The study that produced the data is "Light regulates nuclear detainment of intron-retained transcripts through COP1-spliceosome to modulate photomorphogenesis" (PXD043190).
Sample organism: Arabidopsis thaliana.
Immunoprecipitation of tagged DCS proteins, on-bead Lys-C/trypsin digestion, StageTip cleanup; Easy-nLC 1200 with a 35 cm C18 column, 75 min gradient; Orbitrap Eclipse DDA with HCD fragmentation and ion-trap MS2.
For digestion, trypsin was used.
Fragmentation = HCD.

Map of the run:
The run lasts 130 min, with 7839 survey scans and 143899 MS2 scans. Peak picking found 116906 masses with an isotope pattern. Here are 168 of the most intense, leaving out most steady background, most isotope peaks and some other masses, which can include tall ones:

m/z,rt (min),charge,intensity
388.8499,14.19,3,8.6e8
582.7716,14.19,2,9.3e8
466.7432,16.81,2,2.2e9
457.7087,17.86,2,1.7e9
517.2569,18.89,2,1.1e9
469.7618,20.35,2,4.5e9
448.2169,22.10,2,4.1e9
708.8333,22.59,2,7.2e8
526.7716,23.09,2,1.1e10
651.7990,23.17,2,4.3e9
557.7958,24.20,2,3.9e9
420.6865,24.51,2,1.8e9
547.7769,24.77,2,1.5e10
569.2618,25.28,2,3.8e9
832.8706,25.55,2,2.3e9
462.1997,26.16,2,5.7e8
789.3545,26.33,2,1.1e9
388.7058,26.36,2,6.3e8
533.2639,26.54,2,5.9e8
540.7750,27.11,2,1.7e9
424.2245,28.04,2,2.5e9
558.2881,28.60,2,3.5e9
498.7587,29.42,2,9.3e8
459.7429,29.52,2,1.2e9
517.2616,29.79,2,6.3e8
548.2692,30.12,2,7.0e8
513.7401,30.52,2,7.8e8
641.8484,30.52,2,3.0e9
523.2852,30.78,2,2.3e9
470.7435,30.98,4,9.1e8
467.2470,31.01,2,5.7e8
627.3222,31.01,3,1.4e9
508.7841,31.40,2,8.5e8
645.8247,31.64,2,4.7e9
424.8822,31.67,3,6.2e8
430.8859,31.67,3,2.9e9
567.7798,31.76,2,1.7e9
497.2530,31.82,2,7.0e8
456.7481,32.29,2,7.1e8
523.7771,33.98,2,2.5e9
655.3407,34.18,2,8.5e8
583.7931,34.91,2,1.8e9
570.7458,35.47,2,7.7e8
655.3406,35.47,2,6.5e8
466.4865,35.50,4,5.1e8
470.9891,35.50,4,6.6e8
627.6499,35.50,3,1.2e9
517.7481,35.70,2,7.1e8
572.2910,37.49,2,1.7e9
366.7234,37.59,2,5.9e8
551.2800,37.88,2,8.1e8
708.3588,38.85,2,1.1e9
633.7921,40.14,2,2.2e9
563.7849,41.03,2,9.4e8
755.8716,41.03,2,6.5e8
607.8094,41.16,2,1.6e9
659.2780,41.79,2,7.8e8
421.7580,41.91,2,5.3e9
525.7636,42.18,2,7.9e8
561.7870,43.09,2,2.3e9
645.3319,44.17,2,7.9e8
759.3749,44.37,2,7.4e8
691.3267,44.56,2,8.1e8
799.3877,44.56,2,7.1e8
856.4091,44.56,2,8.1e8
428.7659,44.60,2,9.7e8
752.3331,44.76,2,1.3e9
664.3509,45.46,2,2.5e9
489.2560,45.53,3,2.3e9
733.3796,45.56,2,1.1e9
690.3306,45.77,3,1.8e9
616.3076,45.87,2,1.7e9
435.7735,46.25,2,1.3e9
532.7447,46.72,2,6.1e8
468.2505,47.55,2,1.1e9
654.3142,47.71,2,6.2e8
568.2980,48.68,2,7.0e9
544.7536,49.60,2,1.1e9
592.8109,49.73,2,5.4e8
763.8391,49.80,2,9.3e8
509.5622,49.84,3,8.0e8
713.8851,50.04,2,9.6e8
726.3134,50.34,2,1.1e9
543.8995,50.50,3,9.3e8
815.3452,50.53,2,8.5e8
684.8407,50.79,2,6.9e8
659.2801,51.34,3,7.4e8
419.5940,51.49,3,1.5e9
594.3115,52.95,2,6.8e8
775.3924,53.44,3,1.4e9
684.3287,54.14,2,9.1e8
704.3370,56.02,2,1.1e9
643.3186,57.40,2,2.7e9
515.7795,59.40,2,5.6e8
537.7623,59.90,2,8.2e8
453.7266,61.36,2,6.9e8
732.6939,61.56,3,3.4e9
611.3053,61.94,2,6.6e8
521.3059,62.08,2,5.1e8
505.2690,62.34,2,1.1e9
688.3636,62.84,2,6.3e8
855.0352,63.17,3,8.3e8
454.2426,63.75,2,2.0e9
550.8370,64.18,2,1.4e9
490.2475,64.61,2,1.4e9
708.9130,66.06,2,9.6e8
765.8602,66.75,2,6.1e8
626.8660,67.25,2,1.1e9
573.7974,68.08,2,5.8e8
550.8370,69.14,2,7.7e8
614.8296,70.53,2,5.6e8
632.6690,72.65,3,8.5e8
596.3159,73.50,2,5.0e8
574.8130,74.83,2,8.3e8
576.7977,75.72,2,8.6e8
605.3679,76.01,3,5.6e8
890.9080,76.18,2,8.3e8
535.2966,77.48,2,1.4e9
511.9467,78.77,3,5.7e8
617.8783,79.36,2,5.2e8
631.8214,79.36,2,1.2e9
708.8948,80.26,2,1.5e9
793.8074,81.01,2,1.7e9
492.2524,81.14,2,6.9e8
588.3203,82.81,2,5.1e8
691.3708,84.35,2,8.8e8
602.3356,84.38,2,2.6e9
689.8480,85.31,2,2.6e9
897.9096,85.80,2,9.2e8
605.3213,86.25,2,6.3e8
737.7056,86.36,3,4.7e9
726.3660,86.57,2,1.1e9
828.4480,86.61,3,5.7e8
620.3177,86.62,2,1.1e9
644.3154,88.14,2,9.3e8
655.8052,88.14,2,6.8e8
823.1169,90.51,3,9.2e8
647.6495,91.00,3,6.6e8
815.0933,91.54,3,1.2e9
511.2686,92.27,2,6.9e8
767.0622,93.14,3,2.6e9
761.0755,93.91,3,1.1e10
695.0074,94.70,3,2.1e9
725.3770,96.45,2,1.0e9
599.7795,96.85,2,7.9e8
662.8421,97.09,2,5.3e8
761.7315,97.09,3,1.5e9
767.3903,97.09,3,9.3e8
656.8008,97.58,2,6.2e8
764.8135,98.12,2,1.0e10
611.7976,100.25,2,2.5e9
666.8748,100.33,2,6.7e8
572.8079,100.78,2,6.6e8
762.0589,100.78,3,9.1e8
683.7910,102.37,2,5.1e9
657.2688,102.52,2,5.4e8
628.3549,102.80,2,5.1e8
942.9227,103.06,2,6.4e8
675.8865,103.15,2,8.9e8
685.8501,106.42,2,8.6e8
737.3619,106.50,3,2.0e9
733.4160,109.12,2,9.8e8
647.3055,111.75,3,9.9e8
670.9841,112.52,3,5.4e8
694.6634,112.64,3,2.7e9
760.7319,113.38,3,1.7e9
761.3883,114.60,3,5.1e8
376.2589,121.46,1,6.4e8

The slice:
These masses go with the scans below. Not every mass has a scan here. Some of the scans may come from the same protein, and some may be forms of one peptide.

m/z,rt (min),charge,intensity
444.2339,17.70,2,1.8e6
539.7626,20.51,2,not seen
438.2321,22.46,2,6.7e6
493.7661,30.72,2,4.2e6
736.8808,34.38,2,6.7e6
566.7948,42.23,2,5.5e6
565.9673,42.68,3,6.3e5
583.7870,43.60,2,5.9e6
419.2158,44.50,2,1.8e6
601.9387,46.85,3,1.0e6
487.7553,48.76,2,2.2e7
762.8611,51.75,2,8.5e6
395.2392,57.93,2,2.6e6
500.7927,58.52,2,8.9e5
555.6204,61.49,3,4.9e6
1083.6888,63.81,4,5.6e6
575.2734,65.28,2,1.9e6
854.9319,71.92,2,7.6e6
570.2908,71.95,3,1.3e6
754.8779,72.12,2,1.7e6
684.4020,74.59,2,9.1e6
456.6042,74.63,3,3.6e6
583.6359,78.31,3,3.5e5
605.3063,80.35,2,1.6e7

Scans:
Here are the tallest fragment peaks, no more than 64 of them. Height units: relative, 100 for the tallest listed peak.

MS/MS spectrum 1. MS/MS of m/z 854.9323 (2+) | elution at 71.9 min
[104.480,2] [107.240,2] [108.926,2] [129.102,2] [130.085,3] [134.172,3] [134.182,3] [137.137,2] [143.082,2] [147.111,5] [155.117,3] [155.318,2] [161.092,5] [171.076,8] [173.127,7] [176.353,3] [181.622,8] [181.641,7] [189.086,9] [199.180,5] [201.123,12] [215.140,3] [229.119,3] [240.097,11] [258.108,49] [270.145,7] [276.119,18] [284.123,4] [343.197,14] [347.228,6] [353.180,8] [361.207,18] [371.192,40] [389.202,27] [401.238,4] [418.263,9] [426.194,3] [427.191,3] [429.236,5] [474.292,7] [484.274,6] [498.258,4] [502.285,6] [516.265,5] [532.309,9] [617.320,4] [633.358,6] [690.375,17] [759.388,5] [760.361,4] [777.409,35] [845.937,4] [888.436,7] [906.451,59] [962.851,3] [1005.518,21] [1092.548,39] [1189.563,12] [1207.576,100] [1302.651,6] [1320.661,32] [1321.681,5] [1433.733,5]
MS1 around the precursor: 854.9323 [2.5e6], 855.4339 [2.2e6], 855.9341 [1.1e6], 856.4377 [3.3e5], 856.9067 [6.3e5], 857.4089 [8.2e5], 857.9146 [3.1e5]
Best hit: TSSLIDSVESGTNATVK (prob. 99%)
Peak identities:
[104.480,2](none) [107.240,2](none) [108.926,2](none) [129.102,2](y1-H2O) [130.085,3](y1-NH3) [134.172,3](none) [134.182,3](none) [137.137,2](none) [143.082,2](none) [147.111,5](y1) [155.117,3](none) [155.318,2](none) [161.092,5](a2) [171.076,8](b2-H2O) [173.127,7](internal-SL-CO) [176.353,3](none) [181.622,8](none) [181.641,7](none) [189.086,9](b2) [199.180,5](none) [201.123,12](internal-SL) [215.140,3](none) [229.119,3](internal-ID) [240.097,11](none) [258.108,49](b3-H2O) [270.145,7](none) [276.119,18](b3) [284.123,4](none) [343.197,14](none) [347.228,6](y3) [353.180,8](none) [361.207,18](a4) [371.192,40](b4-H2O) [389.202,27](b4) [401.238,4](y4-NH3) [418.263,9](y4) [426.194,3](none) [427.191,3](none) [429.236,5](internal-SLID) [474.292,7](a5) [484.274,6](b5-H2O) [498.258,4](none) [502.285,6](b5) [516.265,5](none) [532.309,9](y5) [617.320,4](none) [633.358,6](y6) [690.375,17](y7) [759.388,5](none) [760.361,4](none) [777.409,35](y8) [845.937,4](none) [888.436,7](y9-H2O) [906.451,59](y9) [962.851,3](none) [1005.518,21](y10) [1092.548,39](y11) [1189.563,12](y12-H2O) [1207.576,100](y12) [1302.651,6](y13-H2O) [1320.661,32](y13) [1321.681,5](none) [1433.733,5](y14)

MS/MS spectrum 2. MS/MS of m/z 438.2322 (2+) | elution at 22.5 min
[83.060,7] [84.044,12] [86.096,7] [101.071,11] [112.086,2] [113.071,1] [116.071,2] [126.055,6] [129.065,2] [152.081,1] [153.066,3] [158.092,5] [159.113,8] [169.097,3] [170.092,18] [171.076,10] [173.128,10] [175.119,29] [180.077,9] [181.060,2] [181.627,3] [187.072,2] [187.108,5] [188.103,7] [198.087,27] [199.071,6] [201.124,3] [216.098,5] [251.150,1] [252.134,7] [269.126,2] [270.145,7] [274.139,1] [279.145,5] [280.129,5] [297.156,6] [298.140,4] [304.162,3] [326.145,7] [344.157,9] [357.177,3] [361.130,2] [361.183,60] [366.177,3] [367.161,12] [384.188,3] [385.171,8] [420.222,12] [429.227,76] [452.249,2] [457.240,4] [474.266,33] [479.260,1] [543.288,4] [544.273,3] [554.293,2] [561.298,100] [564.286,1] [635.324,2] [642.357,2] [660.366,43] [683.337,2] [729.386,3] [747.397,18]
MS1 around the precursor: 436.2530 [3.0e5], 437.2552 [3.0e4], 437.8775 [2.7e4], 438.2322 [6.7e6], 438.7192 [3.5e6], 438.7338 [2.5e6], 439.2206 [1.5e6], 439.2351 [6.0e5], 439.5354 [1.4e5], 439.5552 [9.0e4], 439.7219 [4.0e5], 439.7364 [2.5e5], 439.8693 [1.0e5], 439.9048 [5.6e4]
Best hit: QSVSLGER (prob. 99%)
Peak identities:
[83.060,7](none) [84.044,12](imm. E-H2O) [86.096,7](imm. L/I) [101.071,11](a1) [112.086,2](imm. R-NH3) [113.071,1](none) [116.071,2](none) [126.055,6](none) [129.065,2](none) [152.081,1](none) [153.066,3](none) [158.092,5](y1-NH3) [159.113,8](internal-SV-CO) [169.097,3](internal-SV-H2O) [170.092,18](none) [171.076,10](none) [173.128,10](internal-SL-CO) [175.119,29](y1) [180.077,9](none) [181.060,2](none) [181.627,3](none) [187.072,2](internal-GE) [187.108,5](internal-SV) [188.103,7](a2) [198.087,27](b2-H2O) [199.071,6](b2-NH3) [201.124,3](internal-SL) [216.098,5](b2) [251.150,1](none) [252.134,7](none) [269.126,2](none) [270.145,7](none) [274.139,1](internal-SVS) [279.145,5](none) [280.129,5](none) [297.156,6](b3-H2O) [298.140,4](b3-NH3) [304.162,3](y2) [326.145,7](none) [344.157,9](y3-NH3) [357.177,3](none) [361.130,2](none) [361.183,60](y3) [366.177,3](none) [367.161,12](none) [384.188,3](b4-H2O) [385.171,8](b4-NH3) [420.222,12](none) [429.227,76](p-H2O^2) [452.249,2](none) [457.240,4](y4-NH3) [474.266,33](y4) [479.260,1](none) [543.288,4](y5-H2O) [544.273,3](y5-NH3) [554.293,2](b6-H2O) [561.298,100](y5) [564.286,1](none) [635.324,2](none) [642.357,2](y6-H2O) [660.366,43](y6) [683.337,2](b7-H2O) [729.386,3](y7-H2O) [747.397,18](y7)

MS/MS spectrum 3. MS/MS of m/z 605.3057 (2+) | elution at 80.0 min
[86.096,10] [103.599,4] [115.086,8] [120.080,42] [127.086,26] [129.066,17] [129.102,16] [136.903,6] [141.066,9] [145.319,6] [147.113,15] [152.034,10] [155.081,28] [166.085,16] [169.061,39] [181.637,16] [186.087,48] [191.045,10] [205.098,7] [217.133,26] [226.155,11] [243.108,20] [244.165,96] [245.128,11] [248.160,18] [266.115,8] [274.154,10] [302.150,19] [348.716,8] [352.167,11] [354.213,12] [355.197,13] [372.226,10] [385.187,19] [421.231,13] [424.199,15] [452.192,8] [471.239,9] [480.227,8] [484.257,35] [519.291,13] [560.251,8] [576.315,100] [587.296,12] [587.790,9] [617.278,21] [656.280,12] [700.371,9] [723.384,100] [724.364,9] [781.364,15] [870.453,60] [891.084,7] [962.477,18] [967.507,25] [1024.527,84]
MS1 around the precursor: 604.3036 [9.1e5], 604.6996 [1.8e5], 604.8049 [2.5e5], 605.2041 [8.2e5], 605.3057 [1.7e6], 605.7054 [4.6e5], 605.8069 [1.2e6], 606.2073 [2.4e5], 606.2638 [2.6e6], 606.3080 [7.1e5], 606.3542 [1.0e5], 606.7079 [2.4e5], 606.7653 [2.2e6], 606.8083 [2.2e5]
Best hit: GQGPFFGFQPK (prob. 99%)
Peak identities:
[86.096,10](none) [103.599,4](none) [115.086,8](none) [120.080,42](imm. F) [127.086,26](internal-GP-CO) [129.066,17](none) [129.102,16](y1-H2O) [136.903,6](none) [141.066,9](none) [145.319,6](none) [147.113,15](y1) [152.034,10](none) [155.081,28](internal-GP) [166.085,16](none) [169.061,39](b2-NH3) [181.637,16](none) [186.087,48](b2) [191.045,10](none) [205.098,7](internal-FG) [217.133,26](internal-PF-CO) [226.155,11](y2-H2O) [243.108,20](b3) [244.165,96](y2) [245.128,11](internal-PF) [248.160,18](none) [266.115,8](none) [274.154,10](none) [302.150,19](internal-GPF) [348.716,8](none) [352.167,11](internal-FFG) [354.213,12](y3-H2O) [355.197,13](y3-NH3) [372.226,10](y3) [385.187,19](none) [421.231,13](none) [424.199,15](none) [452.192,8](none) [471.239,9](none) [480.227,8](internal-FGFQ) [484.257,35](y8^2) [519.291,13](y4) [560.251,8](none) [576.315,100](y5) [587.296,12](none) [587.790,9](none) [617.278,21](b6-NH3) [656.280,12](none) [700.371,9](none) [723.384,100](y6) [724.364,9](none) [781.364,15](none) [870.453,60](y7) [891.084,7](none) [962.477,18](none) [967.507,25](y8) [1024.527,84](y9)

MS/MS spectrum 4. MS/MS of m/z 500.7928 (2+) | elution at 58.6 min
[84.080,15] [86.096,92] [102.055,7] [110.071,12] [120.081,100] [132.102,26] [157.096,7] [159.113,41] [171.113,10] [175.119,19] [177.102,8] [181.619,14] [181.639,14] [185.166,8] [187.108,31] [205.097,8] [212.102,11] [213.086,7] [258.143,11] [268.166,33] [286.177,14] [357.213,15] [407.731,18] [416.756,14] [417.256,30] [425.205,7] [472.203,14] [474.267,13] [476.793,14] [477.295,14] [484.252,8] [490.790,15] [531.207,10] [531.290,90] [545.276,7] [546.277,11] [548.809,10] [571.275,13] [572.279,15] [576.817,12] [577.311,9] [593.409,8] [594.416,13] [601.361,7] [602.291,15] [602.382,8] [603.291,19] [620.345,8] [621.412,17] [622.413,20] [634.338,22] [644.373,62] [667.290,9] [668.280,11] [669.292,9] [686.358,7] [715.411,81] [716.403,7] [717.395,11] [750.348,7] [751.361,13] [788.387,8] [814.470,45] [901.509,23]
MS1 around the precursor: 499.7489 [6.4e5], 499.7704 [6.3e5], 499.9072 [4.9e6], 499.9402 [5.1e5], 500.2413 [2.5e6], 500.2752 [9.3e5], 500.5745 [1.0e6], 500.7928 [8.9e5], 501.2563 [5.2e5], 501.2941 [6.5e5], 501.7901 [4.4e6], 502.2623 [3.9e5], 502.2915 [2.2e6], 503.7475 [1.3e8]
Best hit: VSVAIGGLER (prob. 99%)
Peak identities:
[84.080,15](none) [86.096,92](imm. L/I) [102.055,7](imm. E) [110.071,12](none) [120.081,100](none) [132.102,26](none) [157.096,7](none) [159.113,41](a2) [171.113,10](internal-VA) [175.119,19](y1) [177.102,8](none) [181.619,14](none) [181.639,14](none) [185.166,8](none) [187.108,31](b2) [205.097,8](none) [212.102,11](none) [213.086,7](none) [258.143,11](internal-SVA) [268.166,33](b3-H2O) [286.177,14](b3) [357.213,15](b4) [407.731,18](none) [416.756,14](none) [417.256,30](none) [425.205,7](none) [472.203,14](none) [474.267,13](y4) [476.793,14](none) [477.295,14](none) [484.252,8](none) [490.790,15](none) [531.207,10](none) [531.290,90](y5) [545.276,7](none) [546.277,11](none) [548.809,10](none) [571.275,13](none) [572.279,15](none) [576.817,12](none) [577.311,9](none) [593.409,8](none) [594.416,13](none) [601.361,7](none) [602.291,15](none) [602.382,8](none) [603.291,19](none) [620.345,8](none) [621.412,17](none) [622.413,20](none) [634.338,22](none) [644.373,62](y6) [667.290,9](none) [668.280,11](none) [669.292,9](none) [686.358,7](none) [715.411,81](y7) [716.403,7](none) [717.395,11](none) [750.348,7](none) [751.361,13](none) [788.387,8](none) [814.470,45](y8) [901.509,23](y9)

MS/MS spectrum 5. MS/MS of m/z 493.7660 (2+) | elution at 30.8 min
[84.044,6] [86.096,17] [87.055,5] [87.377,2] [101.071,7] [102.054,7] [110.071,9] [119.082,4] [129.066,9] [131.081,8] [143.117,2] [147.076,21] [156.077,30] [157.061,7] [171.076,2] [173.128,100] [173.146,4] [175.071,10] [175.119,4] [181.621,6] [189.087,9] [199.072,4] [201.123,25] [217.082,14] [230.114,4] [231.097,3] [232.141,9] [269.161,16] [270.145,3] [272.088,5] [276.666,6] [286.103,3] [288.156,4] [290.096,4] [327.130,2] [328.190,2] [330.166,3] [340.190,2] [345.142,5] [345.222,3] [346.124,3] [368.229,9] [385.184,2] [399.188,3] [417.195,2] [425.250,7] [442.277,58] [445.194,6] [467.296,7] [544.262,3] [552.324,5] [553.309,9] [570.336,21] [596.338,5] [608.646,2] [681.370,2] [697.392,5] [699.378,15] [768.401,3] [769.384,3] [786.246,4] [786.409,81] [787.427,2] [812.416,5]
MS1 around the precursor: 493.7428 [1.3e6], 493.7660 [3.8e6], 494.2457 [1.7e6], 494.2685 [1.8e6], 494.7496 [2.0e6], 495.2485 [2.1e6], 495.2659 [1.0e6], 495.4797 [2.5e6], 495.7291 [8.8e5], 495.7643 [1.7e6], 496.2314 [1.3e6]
Best hit: SLSEQPLGR (prob. 95%)
Peak identities:
[84.044,6](imm. E-H2O) [86.096,17](imm. L/I) [87.055,5](none) [87.377,2](none) [101.071,7](imm. Q) [102.054,7](imm. E) [110.071,9](none) [119.082,4](none) [129.066,9](none) [131.081,8](none) [143.117,2](none) [147.076,21](none) [156.077,30](none) [157.061,7](none) [171.076,2](none) [173.128,100](a2) [173.146,4](none) [175.071,10](none) [175.119,4](y1) [181.621,6](none) [189.087,9](internal-SE-CO) [199.072,4](internal-SE-H2O) [201.123,25](b2) [217.082,14](internal-SE) [230.114,4](none) [231.097,3](none) [232.141,9](y2) [269.161,16](none) [270.145,3](b3-H2O) [272.088,5](none) [276.666,6](none) [286.103,3](none) [288.156,4](b3) [290.096,4](none) [327.130,2](internal-SEQ-H2O) [328.190,2](none) [330.166,3](internal-LSE) [340.190,2](none) [345.142,5](internal-SEQ) [345.222,3](y3) [346.124,3](none) [368.229,9](none) [385.184,2](none) [399.188,3](b4-H2O) [417.195,2](b4) [425.250,7](y4-NH3) [442.277,58](y4) [445.194,6](none) [467.296,7](none) [544.262,3](none) [552.324,5](none) [553.309,9](y5-NH3) [570.336,21](y5) [596.338,5](none) [608.646,2](none) [681.370,2](y6-H2O) [697.392,5](none) [699.378,15](y6) [768.401,3](y7-H2O) [769.384,3](y7-NH3) [786.246,4](none) [786.409,81](y7) [787.427,2](none) [812.416,5](b8)

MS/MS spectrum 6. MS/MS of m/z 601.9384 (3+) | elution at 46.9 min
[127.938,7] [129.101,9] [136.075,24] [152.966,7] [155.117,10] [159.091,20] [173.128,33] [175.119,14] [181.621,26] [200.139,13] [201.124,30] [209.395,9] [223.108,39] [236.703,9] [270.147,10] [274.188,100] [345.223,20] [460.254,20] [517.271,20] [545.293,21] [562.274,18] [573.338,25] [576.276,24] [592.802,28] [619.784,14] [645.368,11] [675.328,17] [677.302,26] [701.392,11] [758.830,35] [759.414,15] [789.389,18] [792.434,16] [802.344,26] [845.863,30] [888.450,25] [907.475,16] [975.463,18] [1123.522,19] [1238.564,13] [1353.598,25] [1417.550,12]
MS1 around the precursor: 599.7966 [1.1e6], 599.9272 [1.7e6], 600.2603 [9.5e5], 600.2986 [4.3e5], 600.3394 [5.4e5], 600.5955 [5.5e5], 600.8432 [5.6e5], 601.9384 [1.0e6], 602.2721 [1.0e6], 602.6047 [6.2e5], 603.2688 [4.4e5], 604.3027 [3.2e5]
Best hit: LSSYDDSEDFKQDVR (prob. 99%)
Peak identities:
[127.938,7](none) [129.101,9](none) [136.075,24](imm. Y) [152.966,7](none) [155.117,10](none) [159.091,20](none) [173.128,33](a2) [175.119,14](y1) [181.621,26](none) [200.139,13](none) [201.124,30](b2) [209.395,9](none) [223.108,39](none) [236.703,9](none) [270.147,10](b3-H2O) [274.188,100](y2) [345.223,20](none) [460.254,20](none) [517.271,20](y4) [545.293,21](none) [562.274,18](y9^2) [573.338,25](none) [576.276,24](none) [592.802,28](none) [619.784,14](y10^2) [645.368,11](y5) [675.328,17](none) [677.302,26](y11^2) [701.392,11](none) [758.830,35](y12^2) [759.414,15](none) [789.389,18](none) [792.434,16](y6) [802.344,26](y13^2) [845.863,30](y14^2) [888.450,25](none) [907.475,16](y7) [975.463,18](none) [1123.522,19](y9) [1238.564,13](y10) [1353.598,25](y11) [1417.550,12](none)

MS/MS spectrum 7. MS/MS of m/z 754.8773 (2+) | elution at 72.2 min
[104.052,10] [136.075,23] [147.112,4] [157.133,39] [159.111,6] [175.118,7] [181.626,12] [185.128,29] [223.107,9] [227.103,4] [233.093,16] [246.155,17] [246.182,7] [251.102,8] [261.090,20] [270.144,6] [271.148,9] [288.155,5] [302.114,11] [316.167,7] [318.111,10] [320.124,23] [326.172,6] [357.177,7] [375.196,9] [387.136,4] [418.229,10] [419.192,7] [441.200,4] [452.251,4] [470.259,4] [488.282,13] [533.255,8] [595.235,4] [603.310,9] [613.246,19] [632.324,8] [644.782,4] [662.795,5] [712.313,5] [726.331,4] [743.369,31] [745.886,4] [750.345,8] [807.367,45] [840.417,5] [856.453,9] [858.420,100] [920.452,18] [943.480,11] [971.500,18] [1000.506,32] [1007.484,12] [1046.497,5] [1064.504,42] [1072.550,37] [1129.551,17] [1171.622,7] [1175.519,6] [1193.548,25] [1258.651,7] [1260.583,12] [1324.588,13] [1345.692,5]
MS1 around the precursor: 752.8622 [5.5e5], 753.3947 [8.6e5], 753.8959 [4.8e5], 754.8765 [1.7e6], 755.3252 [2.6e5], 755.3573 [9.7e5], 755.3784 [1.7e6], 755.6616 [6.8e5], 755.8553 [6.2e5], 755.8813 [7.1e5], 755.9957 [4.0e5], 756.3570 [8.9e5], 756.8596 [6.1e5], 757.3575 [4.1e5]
Best hit: YSSVTLPEVDGDVK (prob. 99%)
Peak identities:
[104.052,10](none) [136.075,23](imm. Y) [147.112,4](y1) [157.133,39](none) [159.111,6](none) [175.118,7](none) [181.626,12](none) [185.128,29](none) [223.107,9](a2) [227.103,4](none) [233.093,16](b2-H2O) [246.155,17](none) [246.182,7](y2) [251.102,8](b2) [261.090,20](none) [270.144,6](internal-SVT-H2O) [271.148,9](none) [288.155,5](internal-SVT) [302.114,11](none) [316.167,7](none) [318.111,10](none) [320.124,23](b3-H2O) [326.172,6](internal-PEV) [357.177,7](none) [375.196,9](none) [387.136,4](none) [418.229,10](y4) [419.192,7](b4-H2O) [441.200,4](internal-PEVD) [452.251,4](none) [470.259,4](none) [488.282,13](none) [533.255,8](y5) [595.235,4](none) [603.310,9](none) [613.246,19](internal-PEVDGD) [632.324,8](y6) [644.782,4](none) [662.795,5](none) [712.313,5](none) [726.331,4](none) [743.369,31](none) [745.886,4](none) [750.345,8](none) [807.367,45](none) [840.417,5](none) [856.453,9](none) [858.420,100](y8) [920.452,18](none) [943.480,11](none) [971.500,18](y9) [1000.506,32](none) [1007.484,12](none) [1046.497,5](none) [1064.504,42](none) [1072.550,37](y10) [1129.551,17](none) [1171.622,7](y11) [1175.519,6](none) [1193.548,25](none) [1258.651,7](y12) [1260.583,12](none) [1324.588,13](none) [1345.692,5](y13)
Likely interfering peptide: AIMEGSLGM[Oxidation]DLEAR, 2+, precursor 754.86. Ions: y1 175.12, b2 185.13, y2 246.16, b3 316.17, y3 375.20, y4 488.28, y5 603.31, y6 750.35, y7 807.37, y8 920.45, y9 1007.48, y10 1064.50, y11 1193.55, y12 1324.59

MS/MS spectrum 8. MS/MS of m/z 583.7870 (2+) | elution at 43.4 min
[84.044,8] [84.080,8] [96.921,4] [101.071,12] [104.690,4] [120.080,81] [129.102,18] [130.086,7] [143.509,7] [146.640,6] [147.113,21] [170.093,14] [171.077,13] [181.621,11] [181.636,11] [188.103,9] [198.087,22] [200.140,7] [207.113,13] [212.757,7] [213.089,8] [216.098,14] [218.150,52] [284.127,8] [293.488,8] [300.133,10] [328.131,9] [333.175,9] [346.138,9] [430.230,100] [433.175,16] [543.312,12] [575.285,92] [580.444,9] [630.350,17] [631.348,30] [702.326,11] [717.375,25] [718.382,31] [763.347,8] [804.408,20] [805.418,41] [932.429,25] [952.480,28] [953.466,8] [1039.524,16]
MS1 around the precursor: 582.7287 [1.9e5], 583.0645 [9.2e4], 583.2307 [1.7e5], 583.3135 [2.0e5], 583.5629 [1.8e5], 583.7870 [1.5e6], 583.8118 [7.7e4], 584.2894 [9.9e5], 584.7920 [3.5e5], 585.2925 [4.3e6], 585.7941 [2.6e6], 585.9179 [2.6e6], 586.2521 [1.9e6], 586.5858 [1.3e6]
Best hit: QSFSSSLPDAK (prob. 99%)
Peak identities:
[84.044,8](imm. Q-NH3) [84.080,8](imm. K-NH3) [96.921,4](none) [101.071,12](a1) [104.690,4](none) [120.080,81](imm. F) [129.102,18](y1-H2O) [130.086,7](y1-NH3) [143.509,7](none) [146.640,6](none) [147.113,21](y1) [170.093,14](none) [171.077,13](none) [181.621,11](none) [181.636,11](none) [188.103,9](a2) [198.087,22](b2-H2O) [200.140,7](y2-H2O) [207.113,13](none) [212.757,7](none) [213.089,8](internal-PD) [216.098,14](b2) [218.150,52](y2) [284.127,8](none) [293.488,8](none) [300.133,10](none) [328.131,9](none) [333.175,9](y3) [346.138,9](b3-NH3) [430.230,100](y4) [433.175,16](b4-NH3) [543.312,12](y5) [575.285,92](none) [580.444,9](none) [630.350,17](y6) [631.348,30](none) [702.326,11](none) [717.375,25](y7) [718.382,31](none) [763.347,8](none) [804.408,20](y8) [805.418,41](none) [932.429,25](none) [952.480,28](none) [953.466,8](none) [1039.524,16](none)

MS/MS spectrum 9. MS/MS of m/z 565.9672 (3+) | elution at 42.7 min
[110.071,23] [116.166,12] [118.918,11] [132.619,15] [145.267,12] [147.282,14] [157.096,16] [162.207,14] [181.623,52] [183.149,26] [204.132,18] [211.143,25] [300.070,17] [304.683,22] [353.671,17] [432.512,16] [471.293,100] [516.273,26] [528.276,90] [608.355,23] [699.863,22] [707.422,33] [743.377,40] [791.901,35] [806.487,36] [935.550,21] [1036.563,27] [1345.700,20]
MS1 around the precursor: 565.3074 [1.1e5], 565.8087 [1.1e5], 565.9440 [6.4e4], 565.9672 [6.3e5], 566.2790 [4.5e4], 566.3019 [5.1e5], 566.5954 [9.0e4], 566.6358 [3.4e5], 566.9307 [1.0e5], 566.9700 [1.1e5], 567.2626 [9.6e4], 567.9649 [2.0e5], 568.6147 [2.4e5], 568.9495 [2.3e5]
Best hit: LPSSSSTTEVVHPAVGK (prob. 99%)
Peak identities:
[110.071,23](imm. H) [116.166,12](none) [118.918,11](none) [132.619,15](none) [145.267,12](none) [147.282,14](none) [157.096,16](internal-VG) [162.207,14](none) [181.623,52](none) [183.149,26](a2) [204.132,18](y2) [211.143,25](b2) [300.070,17](none) [304.683,22](y6^2) [353.671,17](none) [432.512,16](none) [471.293,100](y5) [516.273,26](none) [528.276,90](y16^3) [608.355,23](y6) [699.863,22](y14^2) [707.422,33](y7) [743.377,40](y15^2) [791.901,35](y16^2) [806.487,36](y8) [935.550,21](none) [1036.563,27](y10) [1345.700,20](none)

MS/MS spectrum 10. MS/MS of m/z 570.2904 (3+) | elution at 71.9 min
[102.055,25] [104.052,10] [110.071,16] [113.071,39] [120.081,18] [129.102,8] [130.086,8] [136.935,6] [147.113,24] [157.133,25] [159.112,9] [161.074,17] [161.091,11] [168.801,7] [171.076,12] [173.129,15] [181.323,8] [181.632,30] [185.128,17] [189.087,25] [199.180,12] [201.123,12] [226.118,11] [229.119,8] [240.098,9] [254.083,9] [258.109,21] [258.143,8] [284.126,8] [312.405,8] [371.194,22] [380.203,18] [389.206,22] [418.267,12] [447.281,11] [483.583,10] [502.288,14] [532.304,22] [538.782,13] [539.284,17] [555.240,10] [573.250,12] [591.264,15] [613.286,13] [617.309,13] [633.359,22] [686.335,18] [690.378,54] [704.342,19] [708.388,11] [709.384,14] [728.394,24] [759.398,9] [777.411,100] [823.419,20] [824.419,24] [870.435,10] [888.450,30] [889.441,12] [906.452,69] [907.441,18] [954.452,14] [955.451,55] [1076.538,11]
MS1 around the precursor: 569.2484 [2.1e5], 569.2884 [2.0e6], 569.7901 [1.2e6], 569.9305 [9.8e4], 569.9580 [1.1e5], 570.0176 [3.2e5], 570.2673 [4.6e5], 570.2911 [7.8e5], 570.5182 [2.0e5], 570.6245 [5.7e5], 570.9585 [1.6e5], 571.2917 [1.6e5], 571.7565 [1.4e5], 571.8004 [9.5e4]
Same neutral mass as scan 1, in a different charge state and at about the same time. Recurring here: scan 1's b5, y1, y4, y5, y6, y7, y8 and y9.
Best hit: TSSLIDSVESGTNATVK (prob. 99%)
Peak identities:
[102.055,25](imm. E) [104.052,10](none) [110.071,16](none) [113.071,39](none) [120.081,18](none) [129.102,8](y1-H2O) [130.086,8](y1-NH3) [136.935,6](none) [147.113,24](y1) [157.133,25](none) [159.112,9](none) [161.074,17](none) [161.091,11](a2) [168.801,7](none) [171.076,12](b2-H2O) [173.129,15](none) [181.323,8](none) [181.632,30](none) [185.128,17](none) [189.087,25](b2) [199.180,12](none) [201.123,12](y4-NH3^2) [226.118,11](none) [229.119,8](internal-ID) [240.098,9](none) [254.083,9](none) [258.109,21](b3-H2O) [258.143,8](y5-NH3^2) [284.126,8](none) [312.405,8](none) [371.194,22](b4-H2O) [380.203,18](y8-H2O^2) [389.206,22](b4) [418.267,12](y4) [447.281,11](none) [483.583,10](none) [502.288,14](b5) [532.304,22](y5) [538.782,13](none) [539.284,17](none) [555.240,10](none) [573.250,12](none) [591.264,15](none) [613.286,13](none) [617.309,13](b6) [633.359,22](y6) [686.335,18](b7-H2O) [690.378,54](y7) [704.342,19](b7) [708.388,11](none) [709.384,14](none) [728.394,24](none) [759.398,9](y8-H2O) [777.411,100](y8) [823.419,20](none) [824.419,24](none) [870.435,10](none) [888.450,30](y9-H2O) [889.441,12](none) [906.452,69](y9) [907.441,18](none) [954.452,14](none) [955.451,55](none) [1076.538,11](none)

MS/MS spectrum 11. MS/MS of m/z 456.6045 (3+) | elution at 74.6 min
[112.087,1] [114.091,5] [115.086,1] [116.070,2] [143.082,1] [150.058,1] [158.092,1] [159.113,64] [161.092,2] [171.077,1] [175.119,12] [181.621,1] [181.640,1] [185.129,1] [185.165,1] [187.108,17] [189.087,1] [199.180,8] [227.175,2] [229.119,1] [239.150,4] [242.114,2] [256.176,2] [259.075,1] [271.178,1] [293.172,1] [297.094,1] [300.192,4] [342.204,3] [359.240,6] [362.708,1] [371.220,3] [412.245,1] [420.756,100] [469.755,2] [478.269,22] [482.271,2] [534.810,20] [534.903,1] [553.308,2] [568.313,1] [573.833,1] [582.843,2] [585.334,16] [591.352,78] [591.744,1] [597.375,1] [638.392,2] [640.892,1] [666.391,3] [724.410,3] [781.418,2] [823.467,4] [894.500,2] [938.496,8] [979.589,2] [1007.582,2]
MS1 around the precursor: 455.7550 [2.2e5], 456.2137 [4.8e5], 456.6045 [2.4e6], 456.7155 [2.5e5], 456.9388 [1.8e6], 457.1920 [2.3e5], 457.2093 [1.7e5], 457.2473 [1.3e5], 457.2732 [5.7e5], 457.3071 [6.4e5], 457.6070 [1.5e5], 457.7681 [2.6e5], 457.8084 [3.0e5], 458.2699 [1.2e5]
Best hit: SVLIDVRPEALR (prob. 99%)
Peak identities:
[112.087,1](imm. R-NH3) [114.091,5](none) [115.086,1](none) [116.070,2](none) [143.082,1](none) [150.058,1](none) [158.092,1](y1-NH3) [159.113,64](a2) [161.092,2](none) [171.077,1](none) [175.119,12](y1) [181.621,1](none) [181.640,1](none) [185.129,1](internal-AL) [185.165,1](none) [187.108,17](b2) [189.087,1](none) [199.180,8](internal-LI-CO) [227.175,2](internal-LI) [229.119,1](internal-ID) [239.150,4](none) [242.114,2](none) [256.176,2](internal-VR) [259.075,1](none) [271.178,1](y2-NH3) [293.172,1](y5^2) [297.094,1](none) [300.192,4](b3) [342.204,3](internal-LID) [359.240,6](y3) [362.708,1](y6-NH3^2) [371.220,3](y6^2) [412.245,1](y7-NH3^2) [420.756,100](y7^2) [469.755,2](y8-NH3^2) [478.269,22](y8^2) [482.271,2](internal-VRPE) [534.810,20](y9^2) [534.903,1](none) [553.308,2](none) [568.313,1](y5-NH3) [573.833,1](none) [582.843,2](y10-NH3^2) [585.334,16](y5) [591.352,78](y10^2) [591.744,1](none) [597.375,1](none) [638.392,2](none) [640.892,1](y11^2) [666.391,3](none) [724.410,3](y6-NH3) [781.418,2](none) [823.467,4](none) [894.500,2](none) [938.496,8](y8-NH3) [979.589,2](none) [1007.582,2](none)

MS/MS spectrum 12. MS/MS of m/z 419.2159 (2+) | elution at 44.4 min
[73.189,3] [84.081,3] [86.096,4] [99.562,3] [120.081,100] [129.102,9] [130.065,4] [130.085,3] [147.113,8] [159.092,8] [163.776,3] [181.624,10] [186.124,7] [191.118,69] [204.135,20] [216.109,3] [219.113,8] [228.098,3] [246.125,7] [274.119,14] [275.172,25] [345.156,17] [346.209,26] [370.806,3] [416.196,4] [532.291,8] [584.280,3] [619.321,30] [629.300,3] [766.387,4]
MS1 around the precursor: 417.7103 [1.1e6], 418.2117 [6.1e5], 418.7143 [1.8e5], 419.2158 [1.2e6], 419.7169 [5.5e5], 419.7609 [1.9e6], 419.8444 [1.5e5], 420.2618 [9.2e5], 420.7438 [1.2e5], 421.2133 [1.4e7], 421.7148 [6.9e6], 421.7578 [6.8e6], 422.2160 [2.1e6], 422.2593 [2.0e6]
Best hit: AFSWAAGK (prob. 99%)
Peak identities:
[73.189,3](none) [84.081,3](imm. K-NH3) [86.096,4](none) [99.562,3](none) [120.081,100](imm. F) [129.102,9](y1-H2O) [130.065,4](none) [130.085,3](y1-NH3) [147.113,8](y1) [159.092,8](imm. W) [163.776,3](none) [181.624,10](none) [186.124,7](y2-H2O) [191.118,69](a2) [204.135,20](y2) [216.109,3](none) [219.113,8](b2) [228.098,3](none) [246.125,7](internal-SW-CO) [274.119,14](internal-SW) [275.172,25](y3) [345.156,17](internal-SWA) [346.209,26](y4) [370.806,3](none) [416.196,4](internal-SWAA) [532.291,8](y5) [584.280,3](none) [619.321,30](y6) [629.300,3](none) [766.387,4](y7)

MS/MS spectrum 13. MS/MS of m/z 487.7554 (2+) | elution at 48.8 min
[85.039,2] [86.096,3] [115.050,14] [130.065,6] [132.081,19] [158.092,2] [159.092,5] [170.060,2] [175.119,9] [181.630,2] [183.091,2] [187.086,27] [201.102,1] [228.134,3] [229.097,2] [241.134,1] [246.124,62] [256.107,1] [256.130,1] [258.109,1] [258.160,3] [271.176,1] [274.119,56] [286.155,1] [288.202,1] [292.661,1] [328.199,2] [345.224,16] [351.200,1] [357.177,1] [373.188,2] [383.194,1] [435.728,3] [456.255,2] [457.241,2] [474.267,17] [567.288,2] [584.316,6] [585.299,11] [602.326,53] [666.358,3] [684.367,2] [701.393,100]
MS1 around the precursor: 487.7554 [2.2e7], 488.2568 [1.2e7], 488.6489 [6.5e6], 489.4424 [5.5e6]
Best hit: SWVQEGLR (prob. 99%)
Peak identities:
[85.039,2](none) [86.096,3](imm. L/I) [115.050,14](none) [130.065,6](none) [132.081,19](none) [158.092,2](y1-NH3) [159.092,5](imm. W) [170.060,2](none) [175.119,9](y1) [181.630,2](none) [183.091,2](none) [187.086,27](none) [201.102,1](none) [228.134,3](internal-VQ) [229.097,2](none) [241.134,1](none) [246.124,62](a2) [256.107,1](b2-H2O) [256.130,1](none) [258.109,1](internal-QE) [258.160,3](internal-WV-CO) [271.176,1](y2-NH3) [274.119,56](b2) [286.155,1](internal-WV) [288.202,1](y2) [292.661,1](y5-H2O^2) [328.199,2](y3-NH3) [345.224,16](y3) [351.200,1](y6^2) [357.177,1](internal-VQE) [373.188,2](b3) [383.194,1](none) [435.728,3](y7-NH3^2) [456.255,2](y4-H2O) [457.241,2](y4-NH3) [474.267,17](y4) [567.288,2](none) [584.316,6](y5-H2O) [585.299,11](y5-NH3) [602.326,53](y5) [666.358,3](none) [684.367,2](y6-NH3) [701.393,100](y6)

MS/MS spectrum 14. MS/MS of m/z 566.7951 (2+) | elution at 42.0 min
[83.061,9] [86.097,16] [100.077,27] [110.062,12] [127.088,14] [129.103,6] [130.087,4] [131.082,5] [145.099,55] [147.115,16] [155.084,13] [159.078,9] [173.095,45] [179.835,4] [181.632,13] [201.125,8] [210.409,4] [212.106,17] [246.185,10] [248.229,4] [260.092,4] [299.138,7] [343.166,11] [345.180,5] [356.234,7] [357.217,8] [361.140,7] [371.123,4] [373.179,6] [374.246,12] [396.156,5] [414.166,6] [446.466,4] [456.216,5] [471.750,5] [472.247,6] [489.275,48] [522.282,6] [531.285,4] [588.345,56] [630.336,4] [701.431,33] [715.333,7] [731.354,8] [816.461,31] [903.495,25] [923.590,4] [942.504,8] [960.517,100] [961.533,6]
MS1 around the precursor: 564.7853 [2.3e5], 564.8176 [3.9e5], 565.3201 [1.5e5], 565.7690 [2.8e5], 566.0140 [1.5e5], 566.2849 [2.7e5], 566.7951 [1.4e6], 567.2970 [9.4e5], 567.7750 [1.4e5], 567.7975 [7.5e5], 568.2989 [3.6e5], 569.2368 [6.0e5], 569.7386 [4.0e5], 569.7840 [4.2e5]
Best hit: ATGSDLVDQVK (prob. 99%)
Peak identities:
[83.061,9](none) [86.097,16](imm. L/I) [100.077,27](none) [110.062,12](none) [127.088,14](none) [129.103,6](y1-H2O) [130.087,4](y1-NH3) [131.082,5](internal-TG-CO) [145.099,55](a2) [147.115,16](y1) [155.084,13](b2-H2O) [159.078,9](internal-TG) [173.095,45](b2) [179.835,4](none) [181.632,13](none) [201.125,8](none) [210.409,4](none) [212.106,17](b3-H2O) [246.185,10](y2) [248.229,4](none) [260.092,4](internal-GSD) [299.138,7](b4-H2O) [343.166,11](internal-VDQ) [345.180,5](none) [356.234,7](y3-H2O) [357.217,8](y3-NH3) [361.140,7](internal-TGSD) [371.123,4](none) [373.179,6](internal-GSDL) [374.246,12](y3) [396.156,5](none) [414.166,6](b5-H2O) [446.466,4](none) [456.216,5](none) [471.750,5](none) [472.247,6](y4-NH3) [489.275,48](y4) [522.282,6](y10-H2O^2) [531.285,4](y10^2) [588.345,56](y5) [630.336,4](none) [701.431,33](y6) [715.333,7](none) [731.354,8](none) [816.461,31](y7) [903.495,25](y8) [923.590,4](none) [942.504,8](y9-H2O) [960.517,100](y9) [961.533,6](none)

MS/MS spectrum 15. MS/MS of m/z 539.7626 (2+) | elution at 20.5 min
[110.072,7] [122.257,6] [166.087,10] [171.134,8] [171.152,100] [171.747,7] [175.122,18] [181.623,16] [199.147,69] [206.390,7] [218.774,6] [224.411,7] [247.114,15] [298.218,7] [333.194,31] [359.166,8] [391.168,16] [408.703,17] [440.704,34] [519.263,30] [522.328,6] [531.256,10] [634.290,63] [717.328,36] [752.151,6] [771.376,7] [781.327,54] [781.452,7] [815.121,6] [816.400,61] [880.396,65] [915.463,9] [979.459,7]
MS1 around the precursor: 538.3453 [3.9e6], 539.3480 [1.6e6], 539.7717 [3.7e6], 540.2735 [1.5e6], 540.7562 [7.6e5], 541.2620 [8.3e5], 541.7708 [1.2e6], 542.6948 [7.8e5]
Best hit: VVVM[Oxidation]DADGTR (prob. 99%)
Peak identities:
[110.072,7](none) [122.257,6](none) [166.087,10](none) [171.134,8](none) [171.152,100](a2) [171.747,7](none) [175.122,18](y1) [181.623,16](none) [199.147,69](b2) [206.390,7](none) [218.774,6](none) [224.411,7](none) [247.114,15](internal-VM[Oxidation]) [298.218,7](b3) [333.194,31](y3) [359.166,8](y7-CH4SO^2) [391.168,16](y7^2) [408.703,17](y8-CH4SO^2) [440.704,34](y8^2) [519.263,30](y5) [522.328,6](none) [531.256,10](p-NH3^2) [634.290,63](y6) [717.328,36](y7-CH4SO) [752.151,6](none) [771.376,7](none) [781.327,54](y7) [781.452,7](none) [815.121,6](none) [816.400,61](y8-CH4SO) [880.396,65](y8) [915.463,9](y9-CH4SO) [979.459,7](y9)

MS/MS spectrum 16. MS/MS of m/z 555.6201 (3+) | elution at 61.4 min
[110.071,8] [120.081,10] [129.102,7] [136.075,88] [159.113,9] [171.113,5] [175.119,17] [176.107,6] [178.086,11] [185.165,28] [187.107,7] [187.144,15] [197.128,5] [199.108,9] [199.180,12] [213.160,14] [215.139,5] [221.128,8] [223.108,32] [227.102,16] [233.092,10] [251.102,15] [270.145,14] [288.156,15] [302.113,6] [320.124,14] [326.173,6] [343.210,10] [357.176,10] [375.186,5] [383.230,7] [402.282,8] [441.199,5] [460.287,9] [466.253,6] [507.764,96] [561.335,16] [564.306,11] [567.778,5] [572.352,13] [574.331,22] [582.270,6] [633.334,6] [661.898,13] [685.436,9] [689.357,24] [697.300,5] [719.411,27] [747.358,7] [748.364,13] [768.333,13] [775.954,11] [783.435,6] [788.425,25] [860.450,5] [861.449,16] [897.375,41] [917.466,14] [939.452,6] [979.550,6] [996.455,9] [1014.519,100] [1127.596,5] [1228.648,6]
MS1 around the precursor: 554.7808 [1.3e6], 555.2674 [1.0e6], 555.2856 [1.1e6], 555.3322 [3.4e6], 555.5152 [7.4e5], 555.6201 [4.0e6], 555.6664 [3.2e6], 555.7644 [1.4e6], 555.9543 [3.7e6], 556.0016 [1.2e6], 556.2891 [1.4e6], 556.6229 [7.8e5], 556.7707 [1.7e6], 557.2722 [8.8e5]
Compared with scan 7, the neutral mass is about 156.10 Da heavier. Recurring here: that scan's b2. Shifted by that mass: that scan's y2 to 402.28 (y3 here), y4 to 574.33 (y5 here), y5 to 689.36 (y6 here), y6 to 788.43 (y7 here), y8 to 1014.52 (y9 here).
Best hit: YSSVTLPEVDGDVKR (prob. 99%)
Peak identities:
[110.071,8](none) [120.081,10](none) [129.102,7](none) [136.075,88](imm. Y) [159.113,9](internal-SV-CO) [171.113,5](none) [175.119,17](y1) [176.107,6](none) [178.086,11](none) [185.165,28](none) [187.107,7](internal-SV) [187.144,15](internal-TL-CO) [197.128,5](internal-TL-H2O) [199.108,9](internal-PE-CO) [199.180,12](none) [213.160,14](none) [215.139,5](internal-TL) [221.128,8](none) [223.108,32](a2) [227.102,16](internal-PE) [233.092,10](b2-H2O) [251.102,15](b2) [270.145,14](internal-SVT-H2O) [288.156,15](internal-SVT) [302.113,6](none) [320.124,14](b3-H2O) [326.173,6](internal-PEV) [343.210,10](none) [357.176,10](none) [375.186,5](internal-SSVT) [383.230,7](none) [402.282,8](y3) [441.199,5](internal-PEVD) [460.287,9](none) [466.253,6](none) [507.764,96](y9^2) [561.335,16](none) [564.306,11](y10^2) [567.778,5](none) [572.352,13](none) [574.331,22](y5) [582.270,6](none) [633.334,6](none) [661.898,13](none) [685.436,9](none) [689.357,24](y6) [697.300,5](none) [719.411,27](none) [747.358,7](none) [748.364,13](none) [768.333,13](none) [775.954,11](none) [783.435,6](none) [788.425,25](y7) [860.450,5](none) [861.449,16](none) [897.375,41](none) [917.466,14](y8) [939.452,6](none) [979.550,6](none) [996.455,9](none) [1014.519,100](y9) [1127.596,5](y10) [1228.648,6](y11)
Likely interfering peptide: IVEADEFMR, 2+, precursor 555.27. Ions: b2 213.16, y4 582.27, y5 697.30, y6 768.33, y7 897.38

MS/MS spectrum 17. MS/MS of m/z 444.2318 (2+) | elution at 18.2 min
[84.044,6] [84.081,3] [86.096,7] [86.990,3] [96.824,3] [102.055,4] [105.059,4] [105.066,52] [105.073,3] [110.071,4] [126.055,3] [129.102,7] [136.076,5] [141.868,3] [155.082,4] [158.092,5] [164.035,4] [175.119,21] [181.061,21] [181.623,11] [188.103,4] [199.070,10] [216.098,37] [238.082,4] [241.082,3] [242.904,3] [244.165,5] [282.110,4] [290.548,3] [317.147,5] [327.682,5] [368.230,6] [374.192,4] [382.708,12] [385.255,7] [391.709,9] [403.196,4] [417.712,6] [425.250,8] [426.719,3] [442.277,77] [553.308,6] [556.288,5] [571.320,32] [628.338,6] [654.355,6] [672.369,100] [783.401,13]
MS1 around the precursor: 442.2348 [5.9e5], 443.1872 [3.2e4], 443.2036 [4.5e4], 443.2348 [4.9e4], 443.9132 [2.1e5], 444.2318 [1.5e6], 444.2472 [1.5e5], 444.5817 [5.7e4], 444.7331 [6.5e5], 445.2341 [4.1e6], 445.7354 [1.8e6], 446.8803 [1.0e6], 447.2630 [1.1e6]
Best hit: SQTEGPLR (prob. 99%)
Peak identities:
[84.044,6](imm. E-H2O) [84.081,3](none) [86.096,7](imm. L/I) [86.990,3](none) [96.824,3](none) [102.055,4](imm. E) [105.059,4](none) [105.066,52](none) [105.073,3](none) [110.071,4](none) [126.055,3](none) [129.102,7](none) [136.076,5](none) [141.868,3](none) [155.082,4](internal-GP) [158.092,5](y1-NH3) [164.035,4](none) [175.119,21](y1) [181.061,21](none) [181.623,11](none) [188.103,4](a2) [199.070,10](b2-NH3) [216.098,37](b2) [238.082,4](none) [241.082,3](none) [242.904,3](none) [244.165,5](none) [282.110,4](none) [290.548,3](none) [317.147,5](b3) [327.682,5](y6-H2O^2) [368.230,6](y3-NH3) [374.192,4](none) [382.708,12](none) [385.255,7](y3) [391.709,9](y7-H2O^2) [403.196,4](none) [417.712,6](none) [425.250,8](y4-NH3) [426.719,3](none) [442.277,77](y4) [553.308,6](y5-H2O) [556.288,5](none) [571.320,32](y5) [628.338,6](none) [654.355,6](y6-H2O) [672.369,100](y6) [783.401,13](y7-NH3)

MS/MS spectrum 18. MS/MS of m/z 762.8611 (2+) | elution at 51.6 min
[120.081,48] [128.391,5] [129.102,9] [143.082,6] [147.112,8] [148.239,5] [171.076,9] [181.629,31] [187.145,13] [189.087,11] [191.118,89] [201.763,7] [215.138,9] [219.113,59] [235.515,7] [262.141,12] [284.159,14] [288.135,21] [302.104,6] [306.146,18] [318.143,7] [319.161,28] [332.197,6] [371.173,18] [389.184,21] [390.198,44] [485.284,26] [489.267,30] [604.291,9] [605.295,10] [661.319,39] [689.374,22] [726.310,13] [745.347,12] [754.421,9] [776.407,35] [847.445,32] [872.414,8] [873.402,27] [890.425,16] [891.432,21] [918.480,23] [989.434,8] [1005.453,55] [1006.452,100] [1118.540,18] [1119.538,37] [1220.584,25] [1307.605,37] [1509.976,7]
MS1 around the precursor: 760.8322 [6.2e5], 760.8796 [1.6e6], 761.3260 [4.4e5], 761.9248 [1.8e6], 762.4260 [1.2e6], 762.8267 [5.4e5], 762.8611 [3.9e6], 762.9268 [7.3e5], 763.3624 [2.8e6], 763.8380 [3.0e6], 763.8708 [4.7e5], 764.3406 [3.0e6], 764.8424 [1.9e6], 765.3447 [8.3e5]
Best hit: AFSTLDQTGDVAGDK (prob. 99%)
Peak identities:
[120.081,48](imm. F) [128.391,5](none) [129.102,9](y1-H2O) [143.082,6](none) [147.112,8](y1) [148.239,5](none) [171.076,9](internal-ST-H2O) [181.629,31](none) [187.145,13](internal-TL-CO) [189.087,11](internal-ST) [191.118,89](a2) [201.763,7](none) [215.138,9](internal-TL) [219.113,59](b2) [235.515,7](none) [262.141,12](y2) [284.159,14](none) [288.135,21](b3-H2O) [302.104,6](none) [306.146,18](b3) [318.143,7](none) [319.161,28](y3) [332.197,6](none) [371.173,18](none) [389.184,21](b4-H2O) [390.198,44](y4) [485.284,26](none) [489.267,30](y5) [604.291,9](y6) [605.295,10](none) [661.319,39](y7) [689.374,22](none) [726.310,13](none) [745.347,12](b7-H2O) [754.421,9](none) [776.407,35](none) [847.445,32](none) [872.414,8](y9-H2O) [873.402,27](y9-NH3) [890.425,16](y9) [891.432,21](none) [918.480,23](none) [989.434,8](none) [1005.453,55](y10) [1006.452,100](none) [1118.540,18](y11) [1119.538,37](none) [1220.584,25](none) [1307.605,37](none) [1509.976,7](none)

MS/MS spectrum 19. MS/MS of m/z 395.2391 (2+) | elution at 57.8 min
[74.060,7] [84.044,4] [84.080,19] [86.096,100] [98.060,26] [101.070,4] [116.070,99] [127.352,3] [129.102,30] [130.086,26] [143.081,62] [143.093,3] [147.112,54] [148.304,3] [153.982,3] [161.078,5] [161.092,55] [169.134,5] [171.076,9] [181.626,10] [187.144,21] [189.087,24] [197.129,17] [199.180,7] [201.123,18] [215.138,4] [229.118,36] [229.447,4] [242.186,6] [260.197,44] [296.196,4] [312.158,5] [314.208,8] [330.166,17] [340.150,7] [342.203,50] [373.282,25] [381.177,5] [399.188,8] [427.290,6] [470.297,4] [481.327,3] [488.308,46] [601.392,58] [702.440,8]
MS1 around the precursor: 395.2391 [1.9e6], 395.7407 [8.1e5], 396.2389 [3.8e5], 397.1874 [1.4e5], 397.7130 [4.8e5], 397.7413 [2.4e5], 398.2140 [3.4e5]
Best hit: STLDLLK (prob. 98%)
Peak identities:
[74.060,7](imm. T) [84.044,4](none) [84.080,19](imm. K-NH3) [86.096,100](imm. L/I) [98.060,26](none) [101.070,4](none) [116.070,99](none) [127.352,3](none) [129.102,30](y1-H2O) [130.086,26](y1-NH3) [143.081,62](none) [143.093,3](none) [147.112,54](y1) [148.304,3](none) [153.982,3](none) [161.078,5](none) [161.092,55](a2) [169.134,5](none) [171.076,9](b2-H2O) [181.626,10](none) [187.144,21](internal-TL-CO) [189.087,24](b2) [197.129,17](internal-TL-H2O) [199.180,7](none) [201.123,18](internal-LD-CO) [215.138,4](internal-TL) [229.118,36](internal-LD) [229.447,4](none) [242.186,6](y2-H2O) [260.197,44](y2) [296.196,4](none) [312.158,5](internal-TLD-H2O) [314.208,8](none) [330.166,17](internal-TLD) [340.150,7](none) [342.203,50](internal-LDL) [373.282,25](y3) [381.177,5](none) [399.188,8](b4-H2O) [427.290,6](none) [470.297,4](y4-H2O) [481.327,3](none) [488.308,46](y4) [601.392,58](y5) [702.440,8](y6)

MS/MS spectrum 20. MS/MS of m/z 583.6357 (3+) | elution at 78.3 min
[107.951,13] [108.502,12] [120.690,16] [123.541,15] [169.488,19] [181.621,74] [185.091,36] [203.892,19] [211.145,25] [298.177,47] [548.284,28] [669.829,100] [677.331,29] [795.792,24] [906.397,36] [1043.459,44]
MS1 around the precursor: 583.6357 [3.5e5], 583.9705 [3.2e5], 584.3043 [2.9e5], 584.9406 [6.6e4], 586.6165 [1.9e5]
Best hit: SPLLPVVHNDEPFER (prob. 99%)
Peak identities:
[107.951,13](none) [108.502,12](none) [120.690,16](none) [123.541,15](none) [169.488,19](none) [181.621,74](none) [185.091,36](b2) [203.892,19](none) [211.145,25](internal-PL) [298.177,47](b3) [548.284,28](y4) [669.829,100](y11^2) [677.331,29](y5) [795.792,24](none) [906.397,36](y7) [1043.459,44](y8)

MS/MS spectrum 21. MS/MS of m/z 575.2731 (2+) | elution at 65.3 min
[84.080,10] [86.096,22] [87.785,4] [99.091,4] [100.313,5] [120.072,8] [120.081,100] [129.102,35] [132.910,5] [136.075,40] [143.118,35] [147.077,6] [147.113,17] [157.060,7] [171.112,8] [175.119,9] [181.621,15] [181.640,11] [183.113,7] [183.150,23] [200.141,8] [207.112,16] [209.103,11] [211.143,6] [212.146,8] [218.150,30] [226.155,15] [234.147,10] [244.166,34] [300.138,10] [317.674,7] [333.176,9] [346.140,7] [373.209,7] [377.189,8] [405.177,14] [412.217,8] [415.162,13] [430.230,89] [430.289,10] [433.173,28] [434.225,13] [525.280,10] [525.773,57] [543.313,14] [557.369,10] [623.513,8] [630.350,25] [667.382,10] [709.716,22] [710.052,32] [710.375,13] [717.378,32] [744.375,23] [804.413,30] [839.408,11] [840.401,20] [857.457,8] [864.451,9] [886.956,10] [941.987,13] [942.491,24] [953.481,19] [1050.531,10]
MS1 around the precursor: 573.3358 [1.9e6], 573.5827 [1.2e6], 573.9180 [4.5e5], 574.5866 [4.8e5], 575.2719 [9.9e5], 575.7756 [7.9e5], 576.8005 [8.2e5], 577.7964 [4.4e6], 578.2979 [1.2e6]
Against scan 8, the neutral mass is about 17.03 Da lighter. Shared peaks include scan 8's y1, y2, y3, y4, y5, y6, y7 and y8.
Best hit: [Gln->pyro-Glu]-QSFSSSLPDAK (prob. 99%)
Peak identities:
[84.080,10](imm. K-NH3) [86.096,22](imm. L/I) [87.785,4](none) [99.091,4](none) [100.313,5](none) [120.072,8](none) [120.081,100](imm. F) [129.102,35](y1-H2O) [132.910,5](none) [136.075,40](none) [143.118,35](none) [147.077,6](none) [147.113,17](y1) [157.060,7](none) [171.112,8](none) [175.119,9](none) [181.621,15](none) [181.640,11](none) [183.113,7](none) [183.150,23](none) [200.141,8](y2-H2O) [207.112,16](none) [209.103,11](none) [211.143,6](none) [212.146,8](none) [218.150,30](y2) [226.155,15](none) [234.147,10](none) [244.166,34](none) [300.138,10](none) [317.674,7](none) [333.176,9](y3) [346.140,7](b3) [373.209,7](none) [377.189,8](none) [405.177,14](a4) [412.217,8](y4-H2O) [415.162,13](b4-H2O) [430.230,89](y4) [430.289,10](none) [433.173,28](b4) [434.225,13](none) [525.280,10](none) [525.773,57](none) [543.313,14](y5) [557.369,10](none) [623.513,8](none) [630.350,25](y6) [667.382,10](none) [709.716,22](none) [710.052,32](none) [710.375,13](none) [717.378,32](y7) [744.375,23](none) [804.413,30](y8) [839.408,11](none) [840.401,20](none) [857.457,8](none) [864.451,9](none) [886.956,10](none) [941.987,13](none) [942.491,24](none) [953.481,19](none) [1050.531,10](none)

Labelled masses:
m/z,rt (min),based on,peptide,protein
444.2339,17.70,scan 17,SQTEGPLR,OHP2
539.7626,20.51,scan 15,VVVM[Oxidation]DADGTR,hypothetical protein (A0A7G2ESL0)
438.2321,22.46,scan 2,QSVSLGER,hypothetical protein (A0A7G2ESL0)
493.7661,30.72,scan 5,SLSEQPLGR,STL2P
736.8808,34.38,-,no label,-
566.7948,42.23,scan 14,ATGSDLVDQVK,OHP2
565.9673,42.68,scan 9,LPSSSSTTEVVHPAVGK,TDT
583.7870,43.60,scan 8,QSFSSSLPDAK,hypothetical protein (A0A7G2ESL0)
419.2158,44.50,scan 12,AFSWAAGK,hypothetical protein (A0A7G2ESL0)
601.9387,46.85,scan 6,LSSYDDSEDFKQDVR,hypothetical protein (A0A7G2ESL0)
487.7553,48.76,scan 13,SWVQEGLR,hypothetical protein (A0A7G2ESL0)
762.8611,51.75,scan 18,AFSTLDQTGDVAGDK,hypothetical protein (A0A7G2ESL0)
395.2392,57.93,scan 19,STLDLLK,hypothetical protein (A0A7G2ESL0)
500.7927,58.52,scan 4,VSVAIGGLER,hypothetical protein (A0A7G2ESL0)
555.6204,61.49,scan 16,YSSVTLPEVDGDVKR,hypothetical protein (A0A7G2ESL0)
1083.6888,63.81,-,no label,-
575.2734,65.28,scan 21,[Gln->pyro-Glu]-QSFSSSLPDAK,hypothetical protein (A0A7G2ESL0)
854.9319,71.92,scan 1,TSSLIDSVESGTNATVK,hypothetical protein (A0A7G2ESL0)
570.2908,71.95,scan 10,TSSLIDSVESGTNATVK,hypothetical protein (A0A7G2ESL0)
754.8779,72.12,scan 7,YSSVTLPEVDGDVK,hypothetical protein (A0A7G2ESL0)
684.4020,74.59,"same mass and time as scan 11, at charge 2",SVLIDVRPEALR,hypothetical protein (A0A7G2ESL0)
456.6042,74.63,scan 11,SVLIDVRPEALR,hypothetical protein (A0A7G2ESL0)
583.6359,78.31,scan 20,SPLLPVVHNDEPFER,TDT
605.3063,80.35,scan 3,GQGPFFGFQPK,OHP2

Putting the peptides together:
- Scans 1, 2, 4, 6, 7, 8, 10, 11, 12, 13, 15, 16, 18, 19 and 21: 13 peptides of hypothetical protein (AT9943_LOCUS14067, A0A7G2ESL0). These scans cover residues 117-133, 158-168, 222-236, 261-268, 317-326, 369-375, 380-391, 407-421, 450-459, 484-491, 559-573 and 585-592 of its 717 residues.
- Scans 3, 14 and 17: 3 peptides of Light-harvesting complex-like protein OHP2, chloroplastic (OHP2, Q9FEC1). These scans cover residues 44-51, 118-128 and 150-160 of its 172 residues.
- Scans 9 and 20: 2 peptides of Tonoplast dicarboxylate transporter (TDT, Q8LG88). These scans cover residues 16-30 and 199-215 of its 540 residues.